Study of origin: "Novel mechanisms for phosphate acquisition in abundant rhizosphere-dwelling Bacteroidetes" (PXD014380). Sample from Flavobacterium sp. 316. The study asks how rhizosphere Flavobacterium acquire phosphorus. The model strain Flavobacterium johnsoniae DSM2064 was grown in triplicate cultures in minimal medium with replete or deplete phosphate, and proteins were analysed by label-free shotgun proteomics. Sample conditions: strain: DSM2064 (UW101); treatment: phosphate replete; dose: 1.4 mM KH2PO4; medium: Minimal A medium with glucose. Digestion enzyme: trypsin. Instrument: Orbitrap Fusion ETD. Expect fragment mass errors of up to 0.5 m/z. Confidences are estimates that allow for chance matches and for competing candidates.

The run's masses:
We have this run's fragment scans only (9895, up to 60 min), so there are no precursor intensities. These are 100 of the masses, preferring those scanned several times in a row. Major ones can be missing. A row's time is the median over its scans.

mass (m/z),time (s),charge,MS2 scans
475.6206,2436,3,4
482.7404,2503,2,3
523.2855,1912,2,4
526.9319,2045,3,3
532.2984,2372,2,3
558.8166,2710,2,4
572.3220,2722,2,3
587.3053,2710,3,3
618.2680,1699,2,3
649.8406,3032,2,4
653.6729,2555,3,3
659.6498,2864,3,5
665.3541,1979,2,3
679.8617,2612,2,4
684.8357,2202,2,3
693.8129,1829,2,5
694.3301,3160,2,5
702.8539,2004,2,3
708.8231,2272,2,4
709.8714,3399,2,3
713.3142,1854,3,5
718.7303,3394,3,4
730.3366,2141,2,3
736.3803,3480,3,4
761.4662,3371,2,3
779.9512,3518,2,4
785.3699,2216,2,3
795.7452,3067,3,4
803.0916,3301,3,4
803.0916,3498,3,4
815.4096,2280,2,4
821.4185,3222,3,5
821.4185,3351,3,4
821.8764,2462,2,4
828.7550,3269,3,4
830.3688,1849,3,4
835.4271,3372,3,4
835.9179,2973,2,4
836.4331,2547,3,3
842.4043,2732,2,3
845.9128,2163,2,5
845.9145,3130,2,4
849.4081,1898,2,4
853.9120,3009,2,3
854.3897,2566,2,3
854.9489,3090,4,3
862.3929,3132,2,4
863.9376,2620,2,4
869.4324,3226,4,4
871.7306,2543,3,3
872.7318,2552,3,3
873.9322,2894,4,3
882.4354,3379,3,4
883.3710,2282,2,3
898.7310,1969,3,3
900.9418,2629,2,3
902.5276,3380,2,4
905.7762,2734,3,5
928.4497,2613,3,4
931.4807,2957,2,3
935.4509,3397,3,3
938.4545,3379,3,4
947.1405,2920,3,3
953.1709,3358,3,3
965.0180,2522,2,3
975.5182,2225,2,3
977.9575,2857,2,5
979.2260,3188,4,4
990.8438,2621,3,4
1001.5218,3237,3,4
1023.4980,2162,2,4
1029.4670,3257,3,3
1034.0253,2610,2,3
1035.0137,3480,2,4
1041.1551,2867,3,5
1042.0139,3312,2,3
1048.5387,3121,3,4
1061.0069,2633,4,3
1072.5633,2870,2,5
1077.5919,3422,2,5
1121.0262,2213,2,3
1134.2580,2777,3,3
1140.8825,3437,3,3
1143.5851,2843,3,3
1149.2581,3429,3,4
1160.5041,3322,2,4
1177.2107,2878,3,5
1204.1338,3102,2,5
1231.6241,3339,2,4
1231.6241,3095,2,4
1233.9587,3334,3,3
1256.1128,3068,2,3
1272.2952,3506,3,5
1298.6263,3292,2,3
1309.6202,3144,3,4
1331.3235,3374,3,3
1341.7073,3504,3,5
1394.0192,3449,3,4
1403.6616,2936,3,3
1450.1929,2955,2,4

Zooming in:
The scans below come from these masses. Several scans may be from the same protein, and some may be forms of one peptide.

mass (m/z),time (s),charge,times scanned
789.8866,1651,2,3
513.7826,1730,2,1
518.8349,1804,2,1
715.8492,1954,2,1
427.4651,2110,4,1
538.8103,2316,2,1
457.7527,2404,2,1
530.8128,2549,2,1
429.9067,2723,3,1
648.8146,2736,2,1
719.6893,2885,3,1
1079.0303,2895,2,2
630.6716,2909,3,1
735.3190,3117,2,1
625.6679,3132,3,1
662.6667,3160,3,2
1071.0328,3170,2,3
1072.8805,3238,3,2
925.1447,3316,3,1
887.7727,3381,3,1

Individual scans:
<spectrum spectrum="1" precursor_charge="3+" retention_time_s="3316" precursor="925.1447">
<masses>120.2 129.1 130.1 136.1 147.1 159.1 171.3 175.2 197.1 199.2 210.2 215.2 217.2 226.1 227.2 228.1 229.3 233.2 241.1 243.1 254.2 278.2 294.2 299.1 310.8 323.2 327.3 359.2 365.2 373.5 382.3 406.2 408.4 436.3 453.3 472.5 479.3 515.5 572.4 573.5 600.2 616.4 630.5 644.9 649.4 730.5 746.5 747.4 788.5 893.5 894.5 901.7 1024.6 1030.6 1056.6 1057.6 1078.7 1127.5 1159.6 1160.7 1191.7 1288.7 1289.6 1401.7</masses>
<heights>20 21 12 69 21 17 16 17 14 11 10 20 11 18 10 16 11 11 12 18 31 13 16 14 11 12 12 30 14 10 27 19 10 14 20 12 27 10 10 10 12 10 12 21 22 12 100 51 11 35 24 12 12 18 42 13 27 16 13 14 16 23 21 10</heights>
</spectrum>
Putative IDs:
  YNQLLRIEEELGSTAYFPGLNAFK, probability 99%
From: Enolase (eno, A0A1G5J9T9, Flavobacterium anhuiense)
Peak annotations:
129.1,y1-H2O
136.1,Y immonium
147.1,y1
278.2,b2
294.2,y2
365.2,y3
406.2,b3
479.3,y4
644.9,b10^2+
649.4,y6
746.5,y7
747.4,y7 isotope
788.5,b6
893.5,y8
894.5,y8 isotope
901.7,b7
1030.6,b8
1056.6,y9
1057.6,y9 isotope
1127.5,y10
1159.6,b9
1288.7,b10
1289.6,b10 isotope
1401.7,b11

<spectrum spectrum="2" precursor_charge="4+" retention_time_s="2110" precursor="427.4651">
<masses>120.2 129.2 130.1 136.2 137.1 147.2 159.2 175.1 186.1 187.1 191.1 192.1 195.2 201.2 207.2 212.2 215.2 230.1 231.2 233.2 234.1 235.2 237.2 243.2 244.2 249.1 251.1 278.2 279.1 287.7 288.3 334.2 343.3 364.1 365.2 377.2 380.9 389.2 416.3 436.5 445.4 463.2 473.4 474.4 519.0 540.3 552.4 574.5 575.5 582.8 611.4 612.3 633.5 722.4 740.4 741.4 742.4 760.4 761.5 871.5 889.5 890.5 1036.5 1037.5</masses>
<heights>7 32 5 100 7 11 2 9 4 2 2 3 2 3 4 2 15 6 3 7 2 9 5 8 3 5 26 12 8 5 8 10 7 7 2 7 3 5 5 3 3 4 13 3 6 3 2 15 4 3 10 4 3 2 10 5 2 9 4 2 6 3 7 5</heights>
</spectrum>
Putative IDs:
  YDYTKFEGETGKIR, probability 99%
From: Enolase (eno, A0A1G5J9T9, Flavobacterium anhuiense)
Peak annotations:
120.2,F immonium
136.2,Y immonium
175.1,y1
237.2,y4^2+
251.1,a2
288.3,y2
380.9,y7^2+
416.3,y3
445.4,y8^2+
473.4,y4
519.0,y9^2+
574.5,y5
575.5,y5 isotope
582.8,y10^2+
633.5,y11^2+
760.4,y7
761.5,y7 isotope
871.5,y8-H2O
889.5,y8
890.5,y8 isotope
1036.5,y9
1037.5,y9 isotope

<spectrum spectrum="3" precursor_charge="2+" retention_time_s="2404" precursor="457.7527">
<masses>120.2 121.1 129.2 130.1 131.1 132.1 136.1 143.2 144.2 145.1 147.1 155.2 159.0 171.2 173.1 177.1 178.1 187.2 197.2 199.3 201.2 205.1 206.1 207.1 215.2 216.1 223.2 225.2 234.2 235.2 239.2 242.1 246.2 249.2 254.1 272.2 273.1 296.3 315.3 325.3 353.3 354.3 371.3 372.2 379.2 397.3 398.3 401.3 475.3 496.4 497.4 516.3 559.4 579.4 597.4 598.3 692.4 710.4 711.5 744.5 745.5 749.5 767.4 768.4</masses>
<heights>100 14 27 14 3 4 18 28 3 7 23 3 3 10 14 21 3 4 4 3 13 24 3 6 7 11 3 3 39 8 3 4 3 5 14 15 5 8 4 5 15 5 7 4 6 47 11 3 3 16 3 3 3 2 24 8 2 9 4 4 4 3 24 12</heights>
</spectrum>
Putative IDs:
  FGLTVYSK, probability 99%
From: Internalin-J (inlJ_1, A0AAC9CYQ5, Flavobacterium anhuiense)
Peak annotations:
129.2,y1-H2O
136.1,Y immonium
147.1,y1
177.1,a2
187.2,b2-H2O
205.1,b2
216.1,y2-H2O
234.2,y2
379.2,y3-H2O
397.3,y3
398.3,y3 isotope
401.3,b4-H2O
496.4,y4
497.4,y4 isotope
579.4,y5-H2O
597.4,y5
598.3,y5 isotope
692.4,y6-H2O
710.4,y6
711.5,y6 isotope
749.5,y7-H2O
767.4,y7
768.4,b7

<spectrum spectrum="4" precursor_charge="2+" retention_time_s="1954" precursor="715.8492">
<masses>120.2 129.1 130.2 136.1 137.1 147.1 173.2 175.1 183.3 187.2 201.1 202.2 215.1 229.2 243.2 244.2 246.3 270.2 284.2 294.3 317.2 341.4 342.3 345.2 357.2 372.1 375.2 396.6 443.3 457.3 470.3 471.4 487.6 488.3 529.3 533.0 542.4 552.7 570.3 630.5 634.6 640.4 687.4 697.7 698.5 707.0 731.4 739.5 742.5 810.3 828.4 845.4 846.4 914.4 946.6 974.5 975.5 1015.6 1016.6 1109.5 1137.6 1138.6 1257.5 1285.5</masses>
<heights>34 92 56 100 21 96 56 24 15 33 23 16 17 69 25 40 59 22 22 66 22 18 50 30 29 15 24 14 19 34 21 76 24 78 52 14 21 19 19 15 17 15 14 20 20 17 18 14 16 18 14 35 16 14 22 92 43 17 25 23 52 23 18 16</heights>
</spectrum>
Putative IDs:
  RISGDTTNEYFK, probability 99%
From: Internalin-J (inlJ_1, A0AAC9CYQ5, Flavobacterium anhuiense)
Peak annotations:
120.2,F immonium
129.1,a1
136.1,Y immonium
147.1,y1
270.2,b2
294.3,y2
357.2,b3
457.3,y3
529.3,b5
707.0,p-H2O^2+
731.4,b7
828.4,b8-NH3
845.4,b8
846.4,b8 isotope
974.5,b9
975.5,b9 isotope
1109.5,a10
1137.6,b10
1138.6,b10 isotope
1257.5,y11-NH3

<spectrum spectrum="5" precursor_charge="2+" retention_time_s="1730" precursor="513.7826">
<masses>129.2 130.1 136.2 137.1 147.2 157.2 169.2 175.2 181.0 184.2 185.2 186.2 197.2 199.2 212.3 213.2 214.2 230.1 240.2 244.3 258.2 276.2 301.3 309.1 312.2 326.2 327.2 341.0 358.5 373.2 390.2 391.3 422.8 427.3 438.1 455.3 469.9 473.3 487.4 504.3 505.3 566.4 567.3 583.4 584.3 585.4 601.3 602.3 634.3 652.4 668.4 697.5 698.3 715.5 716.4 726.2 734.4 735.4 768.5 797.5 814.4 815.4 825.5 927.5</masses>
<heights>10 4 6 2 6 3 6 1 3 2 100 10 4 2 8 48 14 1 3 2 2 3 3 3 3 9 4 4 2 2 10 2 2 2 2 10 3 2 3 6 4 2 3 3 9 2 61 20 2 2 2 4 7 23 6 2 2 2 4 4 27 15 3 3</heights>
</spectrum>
Putative IDs:
  VLVNPNNEK, probability 99%
From: Two component regulator propeller (BB050_01856, A0AAC9D3Q9, Flavobacterium anhuiense)
Peak annotations:
129.2,y1-H2O
147.2,y1
185.2,a2
213.2,b2
258.2,y2-H2O
276.2,y2
301.3,y5^2+
312.2,b3
373.2,y3-NH3
390.2,y3
391.3,y3 isotope
455.3,y8-H2O^2+
504.3,y4
583.4,y5-H2O
584.3,y5-NH3
585.4,y5-NH3 isotope
601.3,y5
602.3,y5 isotope
698.3,y6-NH3
715.5,y6
716.4,y6 isotope
734.4,b7-NH3
814.4,y7
815.4,y7 isotope
927.5,y8

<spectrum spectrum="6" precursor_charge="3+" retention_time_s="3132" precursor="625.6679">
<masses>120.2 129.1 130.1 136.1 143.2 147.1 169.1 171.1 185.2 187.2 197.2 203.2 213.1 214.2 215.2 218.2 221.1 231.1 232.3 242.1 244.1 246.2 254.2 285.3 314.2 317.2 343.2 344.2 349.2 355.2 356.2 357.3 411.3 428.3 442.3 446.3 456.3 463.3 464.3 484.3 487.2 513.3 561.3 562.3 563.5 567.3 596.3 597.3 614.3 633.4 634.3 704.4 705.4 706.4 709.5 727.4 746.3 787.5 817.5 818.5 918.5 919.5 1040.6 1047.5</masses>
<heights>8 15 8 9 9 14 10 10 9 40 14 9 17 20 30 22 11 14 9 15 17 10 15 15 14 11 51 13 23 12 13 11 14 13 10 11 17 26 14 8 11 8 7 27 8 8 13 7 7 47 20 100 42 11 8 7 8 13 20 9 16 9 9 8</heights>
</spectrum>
Putative IDs:
  VNQ[Deamidated]IGTLTETIAAVNMAK, probability 75%
  VN[Deamidated]QIGTLTETIAAVNMAK, probability 20%
The peaks do not settle the modification site.
From: Enolase (eno, A0A1G5J9T9, Flavobacterium anhuiense)
Peak annotations (first sequence):
129.1,y1-H2O
147.1,y1
197.2,b2-NH3
214.2,b2
218.2,y2
317.2,y6^2+
343.2,b3
349.2,y3
428.3,a4
446.3,y4-NH3
456.3,b4
463.3,y4
513.3,b5
562.3,y5
563.5,y5 isotope
596.3,b6-H2O
614.3,b6
633.4,y6
634.3,y6 isotope
704.4,y7
705.4,y7 isotope
709.5,b7-H2O
727.4,b7
817.5,y8
818.5,y8 isotope
918.5,y9
919.5,y9 isotope
1040.6,b10-H2O
1047.5,y10

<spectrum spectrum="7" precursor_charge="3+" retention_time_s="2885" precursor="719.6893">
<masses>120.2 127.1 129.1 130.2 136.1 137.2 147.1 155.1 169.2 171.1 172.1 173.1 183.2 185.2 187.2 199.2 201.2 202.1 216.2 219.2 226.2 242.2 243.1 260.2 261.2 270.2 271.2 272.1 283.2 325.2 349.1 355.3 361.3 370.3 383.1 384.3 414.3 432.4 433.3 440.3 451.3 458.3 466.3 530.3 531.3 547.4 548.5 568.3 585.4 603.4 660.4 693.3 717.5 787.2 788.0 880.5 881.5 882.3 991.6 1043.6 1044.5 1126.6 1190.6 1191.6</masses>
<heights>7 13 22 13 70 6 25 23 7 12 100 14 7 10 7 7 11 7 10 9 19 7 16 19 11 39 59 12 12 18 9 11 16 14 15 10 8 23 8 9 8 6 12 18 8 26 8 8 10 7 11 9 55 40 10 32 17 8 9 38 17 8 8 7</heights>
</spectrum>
Putative IDs: none found

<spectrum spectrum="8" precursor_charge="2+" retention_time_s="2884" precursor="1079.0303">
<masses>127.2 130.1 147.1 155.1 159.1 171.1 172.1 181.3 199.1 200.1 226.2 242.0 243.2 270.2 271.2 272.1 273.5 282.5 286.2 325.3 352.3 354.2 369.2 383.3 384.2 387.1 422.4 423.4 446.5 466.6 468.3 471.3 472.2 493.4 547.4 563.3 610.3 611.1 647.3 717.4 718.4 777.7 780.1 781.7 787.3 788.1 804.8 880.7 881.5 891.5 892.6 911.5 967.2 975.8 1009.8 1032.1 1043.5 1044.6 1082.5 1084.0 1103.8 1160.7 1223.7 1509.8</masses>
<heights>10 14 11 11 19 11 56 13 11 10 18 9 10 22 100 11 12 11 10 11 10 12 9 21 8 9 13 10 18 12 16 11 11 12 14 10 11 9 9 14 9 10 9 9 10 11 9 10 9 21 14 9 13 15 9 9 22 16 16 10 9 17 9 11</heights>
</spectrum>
Putative IDs: unidentified

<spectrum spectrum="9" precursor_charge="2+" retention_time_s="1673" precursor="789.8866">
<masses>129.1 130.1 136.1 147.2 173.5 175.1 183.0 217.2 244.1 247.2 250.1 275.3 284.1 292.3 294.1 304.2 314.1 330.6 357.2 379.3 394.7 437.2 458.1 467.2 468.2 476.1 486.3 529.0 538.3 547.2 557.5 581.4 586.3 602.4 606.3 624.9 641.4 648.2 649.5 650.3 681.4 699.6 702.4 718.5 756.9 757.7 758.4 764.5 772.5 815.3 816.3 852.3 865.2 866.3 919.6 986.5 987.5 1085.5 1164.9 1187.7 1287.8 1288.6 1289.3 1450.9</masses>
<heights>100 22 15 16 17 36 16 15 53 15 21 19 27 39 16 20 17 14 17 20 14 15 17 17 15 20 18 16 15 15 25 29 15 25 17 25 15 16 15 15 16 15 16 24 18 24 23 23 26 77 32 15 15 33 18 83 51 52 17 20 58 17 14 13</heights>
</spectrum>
Putative IDs: no reliable match

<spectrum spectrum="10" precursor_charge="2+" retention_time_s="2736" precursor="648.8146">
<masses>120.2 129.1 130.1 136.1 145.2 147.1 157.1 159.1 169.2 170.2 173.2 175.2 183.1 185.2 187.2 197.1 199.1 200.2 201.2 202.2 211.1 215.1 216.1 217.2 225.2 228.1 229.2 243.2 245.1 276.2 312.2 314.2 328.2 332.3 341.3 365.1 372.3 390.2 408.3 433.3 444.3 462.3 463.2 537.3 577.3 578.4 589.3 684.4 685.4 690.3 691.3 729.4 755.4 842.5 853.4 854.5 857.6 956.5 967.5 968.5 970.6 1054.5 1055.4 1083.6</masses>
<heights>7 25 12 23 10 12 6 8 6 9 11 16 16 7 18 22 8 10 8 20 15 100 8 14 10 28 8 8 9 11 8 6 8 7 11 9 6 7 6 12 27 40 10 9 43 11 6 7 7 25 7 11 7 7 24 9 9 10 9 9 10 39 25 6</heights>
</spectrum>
Putative IDs: no confident match

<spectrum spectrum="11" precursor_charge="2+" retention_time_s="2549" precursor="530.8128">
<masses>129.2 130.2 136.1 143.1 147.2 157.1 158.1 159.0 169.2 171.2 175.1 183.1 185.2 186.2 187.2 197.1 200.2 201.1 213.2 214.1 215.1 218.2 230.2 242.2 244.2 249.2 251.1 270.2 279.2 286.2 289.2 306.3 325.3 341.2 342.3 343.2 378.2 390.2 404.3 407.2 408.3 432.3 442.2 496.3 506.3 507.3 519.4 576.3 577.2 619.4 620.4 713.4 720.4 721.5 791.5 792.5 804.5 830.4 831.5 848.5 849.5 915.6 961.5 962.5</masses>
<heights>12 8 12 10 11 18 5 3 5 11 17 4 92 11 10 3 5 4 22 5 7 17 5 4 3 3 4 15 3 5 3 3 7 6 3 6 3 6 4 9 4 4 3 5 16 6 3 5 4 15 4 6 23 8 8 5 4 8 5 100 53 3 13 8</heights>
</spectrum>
Putative IDs: not identified

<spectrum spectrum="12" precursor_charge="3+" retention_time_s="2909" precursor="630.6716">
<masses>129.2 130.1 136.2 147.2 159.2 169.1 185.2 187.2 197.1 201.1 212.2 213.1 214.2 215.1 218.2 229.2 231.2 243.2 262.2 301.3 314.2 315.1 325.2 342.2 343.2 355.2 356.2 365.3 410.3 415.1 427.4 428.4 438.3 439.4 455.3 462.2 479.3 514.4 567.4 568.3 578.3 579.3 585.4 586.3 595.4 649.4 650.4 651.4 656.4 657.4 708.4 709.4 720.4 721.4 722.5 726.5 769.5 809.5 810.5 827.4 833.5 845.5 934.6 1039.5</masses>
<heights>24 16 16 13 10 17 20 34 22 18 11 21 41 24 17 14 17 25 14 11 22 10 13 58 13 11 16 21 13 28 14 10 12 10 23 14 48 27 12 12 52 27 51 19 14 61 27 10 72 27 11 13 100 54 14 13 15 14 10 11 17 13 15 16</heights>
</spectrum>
Putative IDs:
  VNQIGTLTETIAAVNM[Oxidation]AK, probability 99%
From: Enolase (eno, A0A1G5J9T9, Flavobacterium anhuiense)
Peak annotations:
147.2,y1
197.1,b2-NH3
201.1,y2-NH3
214.2,b2
218.2,y2
314.2,a3
325.2,b3-NH3 or y6^2+
342.2,b3
365.3,y3
427.4,a4
455.3,b4
462.2,y4-NH3
479.3,y4
578.3,y5
585.4,a6 or b11^2+
649.4,y6
650.4,y6 isotope
708.4,b7-H2O
709.4,y14-H2O^2+ or b7-NH3
720.4,y7
721.4,y7 isotope
726.5,b7
809.5,b8-H2O
827.4,b8
833.5,y8
934.6,y9

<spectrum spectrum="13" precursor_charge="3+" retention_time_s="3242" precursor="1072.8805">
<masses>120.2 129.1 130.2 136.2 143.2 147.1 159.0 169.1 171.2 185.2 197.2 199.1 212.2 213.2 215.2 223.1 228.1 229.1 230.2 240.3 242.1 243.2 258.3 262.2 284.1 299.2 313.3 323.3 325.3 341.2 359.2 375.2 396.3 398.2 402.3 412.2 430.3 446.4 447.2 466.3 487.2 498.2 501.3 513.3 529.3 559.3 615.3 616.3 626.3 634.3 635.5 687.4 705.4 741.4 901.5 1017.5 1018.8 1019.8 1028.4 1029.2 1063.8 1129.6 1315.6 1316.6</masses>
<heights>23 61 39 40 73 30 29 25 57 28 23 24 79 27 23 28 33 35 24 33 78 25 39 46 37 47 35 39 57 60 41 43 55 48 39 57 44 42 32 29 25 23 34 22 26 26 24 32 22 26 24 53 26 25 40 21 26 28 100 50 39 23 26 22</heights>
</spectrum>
Putative IDs:
  GLSTAVGDEGGFAPNLAGGTEDALDTIKLAVEK, probability 99%
From: Enolase (eno, A0A1G5J9T9, Flavobacterium anhuiense)
Peak annotations:
120.2,F immonium
129.1,y1-H2O
143.2,a2
147.1,y1
171.2,b2
258.3,b3
341.2,b4-H2O
359.2,b4
375.2,y3
430.3,b5
446.4,y4
529.3,b6
559.3,y5
687.4,y6
901.5,y8
1028.4,y20^2+
1063.8,y21^2+
1129.6,y10
1315.6,y12
1316.6,y12 isotope

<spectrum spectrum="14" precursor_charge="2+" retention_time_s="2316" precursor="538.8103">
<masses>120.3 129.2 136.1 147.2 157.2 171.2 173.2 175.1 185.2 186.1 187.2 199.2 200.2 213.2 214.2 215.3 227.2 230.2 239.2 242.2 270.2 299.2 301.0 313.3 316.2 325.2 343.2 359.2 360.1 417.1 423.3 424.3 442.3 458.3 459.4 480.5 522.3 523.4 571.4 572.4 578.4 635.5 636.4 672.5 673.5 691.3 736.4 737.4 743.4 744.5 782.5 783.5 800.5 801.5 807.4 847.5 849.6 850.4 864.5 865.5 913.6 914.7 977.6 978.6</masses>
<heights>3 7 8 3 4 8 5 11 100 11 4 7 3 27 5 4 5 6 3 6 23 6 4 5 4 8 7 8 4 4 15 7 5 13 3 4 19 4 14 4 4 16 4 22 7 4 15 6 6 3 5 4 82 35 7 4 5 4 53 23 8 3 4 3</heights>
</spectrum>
Putative IDs:
  VLGATLVSM[Oxidation]R[Methyl], probability 55%
From: CubicO group peptidase, beta-lactamase class C family (SAMN02927916_2815, A0ABY0LUA5, Flavobacterium anhuiense), if the peptide is right
Peak annotations:
171.2,y1-H2O
185.2,a2
213.2,b2
242.2,a3
270.2,b3
313.3,a4
423.3,y3
442.3,b5
522.3,y4
523.4,y4 isotope
635.5,y5
736.4,y6
737.4,y6 isotope
807.4,y7
847.5,y8-NH3
864.5,y8
865.5,y8 isotope
977.6,y9
978.6,y9 isotope

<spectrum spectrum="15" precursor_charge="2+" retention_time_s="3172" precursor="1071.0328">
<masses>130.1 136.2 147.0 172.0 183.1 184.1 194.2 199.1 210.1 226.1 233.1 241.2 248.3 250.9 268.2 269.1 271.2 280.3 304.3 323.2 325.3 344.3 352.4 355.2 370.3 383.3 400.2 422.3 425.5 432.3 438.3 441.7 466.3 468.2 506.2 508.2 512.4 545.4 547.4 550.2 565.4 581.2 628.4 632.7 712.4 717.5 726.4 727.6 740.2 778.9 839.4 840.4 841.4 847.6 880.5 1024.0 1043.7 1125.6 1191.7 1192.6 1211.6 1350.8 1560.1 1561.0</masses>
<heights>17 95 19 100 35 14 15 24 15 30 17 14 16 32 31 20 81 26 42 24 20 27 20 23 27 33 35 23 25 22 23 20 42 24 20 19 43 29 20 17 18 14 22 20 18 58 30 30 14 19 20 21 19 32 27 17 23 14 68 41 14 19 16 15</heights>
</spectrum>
Putative IDs: not identified

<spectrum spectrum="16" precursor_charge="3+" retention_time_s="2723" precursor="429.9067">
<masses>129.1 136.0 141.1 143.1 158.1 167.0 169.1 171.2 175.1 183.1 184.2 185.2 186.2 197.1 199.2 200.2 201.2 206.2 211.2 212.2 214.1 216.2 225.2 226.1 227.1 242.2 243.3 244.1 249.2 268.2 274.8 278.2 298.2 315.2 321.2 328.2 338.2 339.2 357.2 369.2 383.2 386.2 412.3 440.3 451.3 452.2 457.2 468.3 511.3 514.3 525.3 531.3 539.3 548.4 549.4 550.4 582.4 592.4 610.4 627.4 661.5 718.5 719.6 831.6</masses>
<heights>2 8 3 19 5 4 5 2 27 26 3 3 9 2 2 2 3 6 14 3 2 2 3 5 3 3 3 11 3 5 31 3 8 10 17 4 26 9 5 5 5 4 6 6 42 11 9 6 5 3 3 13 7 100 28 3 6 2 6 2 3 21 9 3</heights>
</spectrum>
Putative IDs:
  AAANELGLPLYR, probability 99%
From: Enolase (eno, A0A1G5J9T9, Flavobacterium anhuiense)
Peak annotations:
136.0,Y immonium
143.1,b2
158.1,y1-NH3
175.1,y1
186.2,a3
214.1,b3
274.8,y4^2+
321.2,y2-NH3
328.2,b4
338.2,y2
451.3,y3
452.2,y3 isotope
457.2,b5
531.3,y4-NH3
548.4,y4
549.4,y4 isotope
627.4,b7
661.5,y5
718.5,y6
719.6,y6 isotope
831.6,y7

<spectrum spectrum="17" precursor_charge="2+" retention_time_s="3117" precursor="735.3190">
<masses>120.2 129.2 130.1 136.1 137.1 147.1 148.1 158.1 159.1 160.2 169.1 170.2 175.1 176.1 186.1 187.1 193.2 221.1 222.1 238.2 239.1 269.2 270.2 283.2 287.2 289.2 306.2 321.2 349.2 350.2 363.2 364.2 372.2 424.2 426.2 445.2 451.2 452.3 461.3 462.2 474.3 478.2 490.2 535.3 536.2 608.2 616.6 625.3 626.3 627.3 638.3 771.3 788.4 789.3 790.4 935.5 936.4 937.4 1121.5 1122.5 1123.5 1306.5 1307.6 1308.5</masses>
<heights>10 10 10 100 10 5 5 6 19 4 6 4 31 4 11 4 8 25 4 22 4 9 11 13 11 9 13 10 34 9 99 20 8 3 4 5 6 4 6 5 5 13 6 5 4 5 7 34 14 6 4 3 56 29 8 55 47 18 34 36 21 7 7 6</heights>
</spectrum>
Putative IDs:
  YGQWFYFDGMR, probability 99%
From: Phage-related baseplate assembly protein (BB050_00934, A0AAC9GID8, Flavobacterium anhuiense)
Peak annotations:
120.2,F immonium
158.1,y1-NH3
159.1,W immonium
175.1,y1
193.2,a2
221.1,b2
289.2,y2-NH3
306.2,y2
321.2,a3
349.2,b3
350.2,b3 isotope
363.2,y3
364.2,y3 isotope
461.3,y4-NH3
478.2,y4
535.3,b4
608.2,y5-NH3
625.3,y5
626.3,y5 isotope
771.3,y6-NH3
788.4,y6
789.3,y6 isotope
935.5,y7
1121.5,y8
1306.5,y10

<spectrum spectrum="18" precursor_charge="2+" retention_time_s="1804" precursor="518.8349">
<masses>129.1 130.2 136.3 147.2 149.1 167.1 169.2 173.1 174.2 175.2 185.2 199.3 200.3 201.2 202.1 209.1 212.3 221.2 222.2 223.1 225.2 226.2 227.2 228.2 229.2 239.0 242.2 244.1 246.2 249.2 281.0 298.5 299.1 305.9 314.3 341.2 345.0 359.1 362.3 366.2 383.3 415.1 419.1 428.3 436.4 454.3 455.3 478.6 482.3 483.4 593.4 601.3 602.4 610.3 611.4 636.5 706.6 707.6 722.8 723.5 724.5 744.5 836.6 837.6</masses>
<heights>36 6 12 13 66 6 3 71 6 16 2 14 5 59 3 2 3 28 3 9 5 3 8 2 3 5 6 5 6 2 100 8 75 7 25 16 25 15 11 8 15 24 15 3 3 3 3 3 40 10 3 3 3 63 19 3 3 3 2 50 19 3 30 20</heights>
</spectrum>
Putative IDs:
  SIIIKVHAR, probability 99%
From: Enolase (eno, A0A1G5J9T9, Flavobacterium anhuiense)
Peak annotations:
173.1,a2
175.2,y1
201.2,b2
229.2,y2-NH3
246.2,y2
314.3,b3
362.3,y6^2+
366.2,y3-NH3
383.3,y3
419.1,y7^2+
482.3,y4
483.4,y4 isotope
593.4,y5-NH3
610.3,y5
611.4,y5 isotope
636.5,b6-H2O
723.5,y6
724.5,y6 isotope
836.6,y7
837.6,y7 isotope

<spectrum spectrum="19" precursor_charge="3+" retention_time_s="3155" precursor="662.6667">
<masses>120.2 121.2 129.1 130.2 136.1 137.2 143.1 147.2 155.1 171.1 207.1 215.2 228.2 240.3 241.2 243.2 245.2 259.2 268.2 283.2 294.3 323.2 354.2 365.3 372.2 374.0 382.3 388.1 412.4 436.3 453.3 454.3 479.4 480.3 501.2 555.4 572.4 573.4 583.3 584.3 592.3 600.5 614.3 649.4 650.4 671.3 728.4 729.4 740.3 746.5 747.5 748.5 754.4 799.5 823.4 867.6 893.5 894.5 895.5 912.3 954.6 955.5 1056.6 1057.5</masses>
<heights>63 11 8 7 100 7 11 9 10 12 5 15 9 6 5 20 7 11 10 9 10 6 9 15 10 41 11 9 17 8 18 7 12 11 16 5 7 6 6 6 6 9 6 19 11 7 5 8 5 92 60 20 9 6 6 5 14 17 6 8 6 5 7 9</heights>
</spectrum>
Against scan 1, the neutral mass is about 787.43 Da lighter. The peaks in common include that scan's y1, y2, y3, y4, y6, y7, y8 and y9. Moved by the same mass: that scan's b8 to 243.2 (b2 here), b9 to 372.2 (b3 here), b10 to 501.2 (b4 here), b11 to 614.3 (b5 here).
Putative IDs:
  IEEELGSTAYFPGLNAFK, probability 99%
From: Enolase (eno, A0A1G5J9T9, Flavobacterium anhuiense)
Peak annotations:
120.2,F immonium
129.1,y1-H2O
136.1,Y immonium
147.2,y1
215.2,a2
240.3,y4^2+
243.2,b2
294.3,y2
354.2,b3-H2O
365.3,y3
372.2,b3
374.0,y7^2+
479.4,y4
501.2,b4
592.3,y5
614.3,b5
649.4,y6
671.3,b6
728.4,y7-H2O
729.4,y7-NH3
740.3,b7-H2O
746.5,y7
754.4,b14^2+
893.5,y8
1056.6,y9

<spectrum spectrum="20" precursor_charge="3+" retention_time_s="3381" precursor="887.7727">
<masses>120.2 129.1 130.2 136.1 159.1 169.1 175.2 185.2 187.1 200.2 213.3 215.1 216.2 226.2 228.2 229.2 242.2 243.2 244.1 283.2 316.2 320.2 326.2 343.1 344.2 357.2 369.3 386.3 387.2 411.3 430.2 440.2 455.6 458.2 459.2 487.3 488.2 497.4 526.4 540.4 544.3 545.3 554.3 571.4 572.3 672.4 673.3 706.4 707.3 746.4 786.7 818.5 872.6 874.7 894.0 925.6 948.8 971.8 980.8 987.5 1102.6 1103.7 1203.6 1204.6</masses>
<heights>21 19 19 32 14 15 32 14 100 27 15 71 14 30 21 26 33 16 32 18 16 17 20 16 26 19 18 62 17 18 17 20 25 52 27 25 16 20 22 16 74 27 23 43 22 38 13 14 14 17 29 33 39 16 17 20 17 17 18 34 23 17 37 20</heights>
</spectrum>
Putative IDs:
  DVENILQTLGM[Oxidation]DLTDDSIKGTPNR, probability 99%
From: GTP cyclohydrolase 1 (folE, A0AAC9D0S5, Flavobacterium anhuiense)
Peak annotations:
175.2,y1
187.1,a2
215.1,b2
244.1,y4^2+
316.2,a3
326.2,b3-H2O
344.2,b3
369.3,y3-NH3
386.3,y3
387.2,y3 isotope
440.2,b4-H2O
458.2,b4
487.3,y4
544.3,y5
545.3,y5 isotope
571.4,b5
572.3,b5 isotope
672.4,y6
673.3,y6 isotope
818.5,y15^2+
872.6,y8
925.6,y17^2+
987.5,y9
1102.6,y10
1103.7,y10 isotope
1203.6,y11
1204.6,y11 isotope

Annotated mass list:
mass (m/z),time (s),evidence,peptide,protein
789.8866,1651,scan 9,unknown,-
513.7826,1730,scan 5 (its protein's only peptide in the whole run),VLVNPNNEK,Two component regulator propeller (A0AAC9D3Q9) (rests on one peptide)
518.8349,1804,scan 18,SIIIKVHAR,eno
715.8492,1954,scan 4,RISGDTTNEYFK,Internalin-J (A0AAC9CYQ5)
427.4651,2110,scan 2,YDYTKFEGETGKIR,eno
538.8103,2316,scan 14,VLGATLVSM[Oxidation]R[Methyl] (uncertain),"CubicO group peptidase, beta-lactamase class C family (A0ABY0LUA5), if the peptide is right"
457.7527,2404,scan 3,FGLTVYSK,Internalin-J (A0AAC9CYQ5)
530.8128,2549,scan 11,unknown,-
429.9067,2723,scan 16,AAANELGLPLYR,eno
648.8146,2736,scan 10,unknown,-
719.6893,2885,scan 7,unknown,-
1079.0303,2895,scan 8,unknown,-
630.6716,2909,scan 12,VNQIGTLTETIAAVNM[Oxidation]AK,eno
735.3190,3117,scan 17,YGQWFYFDGMR,Phage-related baseplate assembly protein (A0AAC9GID8)
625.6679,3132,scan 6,VNQ[Deamidated]IGTLTETIAAVNMAK (site uncertain),eno
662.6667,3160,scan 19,IEEELGSTAYFPGLNAFK,eno
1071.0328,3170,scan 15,unknown,-
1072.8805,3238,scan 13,GLSTAVGDEGGFAPNLAGGTEDALDTIKLAVEK,eno
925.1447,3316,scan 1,YNQLLRIEEELGSTAYFPGLNAFK,eno
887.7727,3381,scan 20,DVENILQTLGM[Oxidation]DLTDDSIKGTPNR,folE

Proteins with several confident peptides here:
- Scans 1, 2, 6, 12, 13, 16, 18 and 19: 7 peptides of Enolase (eno, A0A1G5J9T9, Flavobacterium anhuiense). These scans cover residues 2-10, 120-131, 196-228, 254-267, 342-359 and 405-428 of its 430 residues.
- Scans 3 and 4: 2 peptides of Internalin-J (inlJ_1, A0AAC9CYQ5, Flavobacterium anhuiense). These scans cover residues 740-747 and 815-826 of its 1723 residues.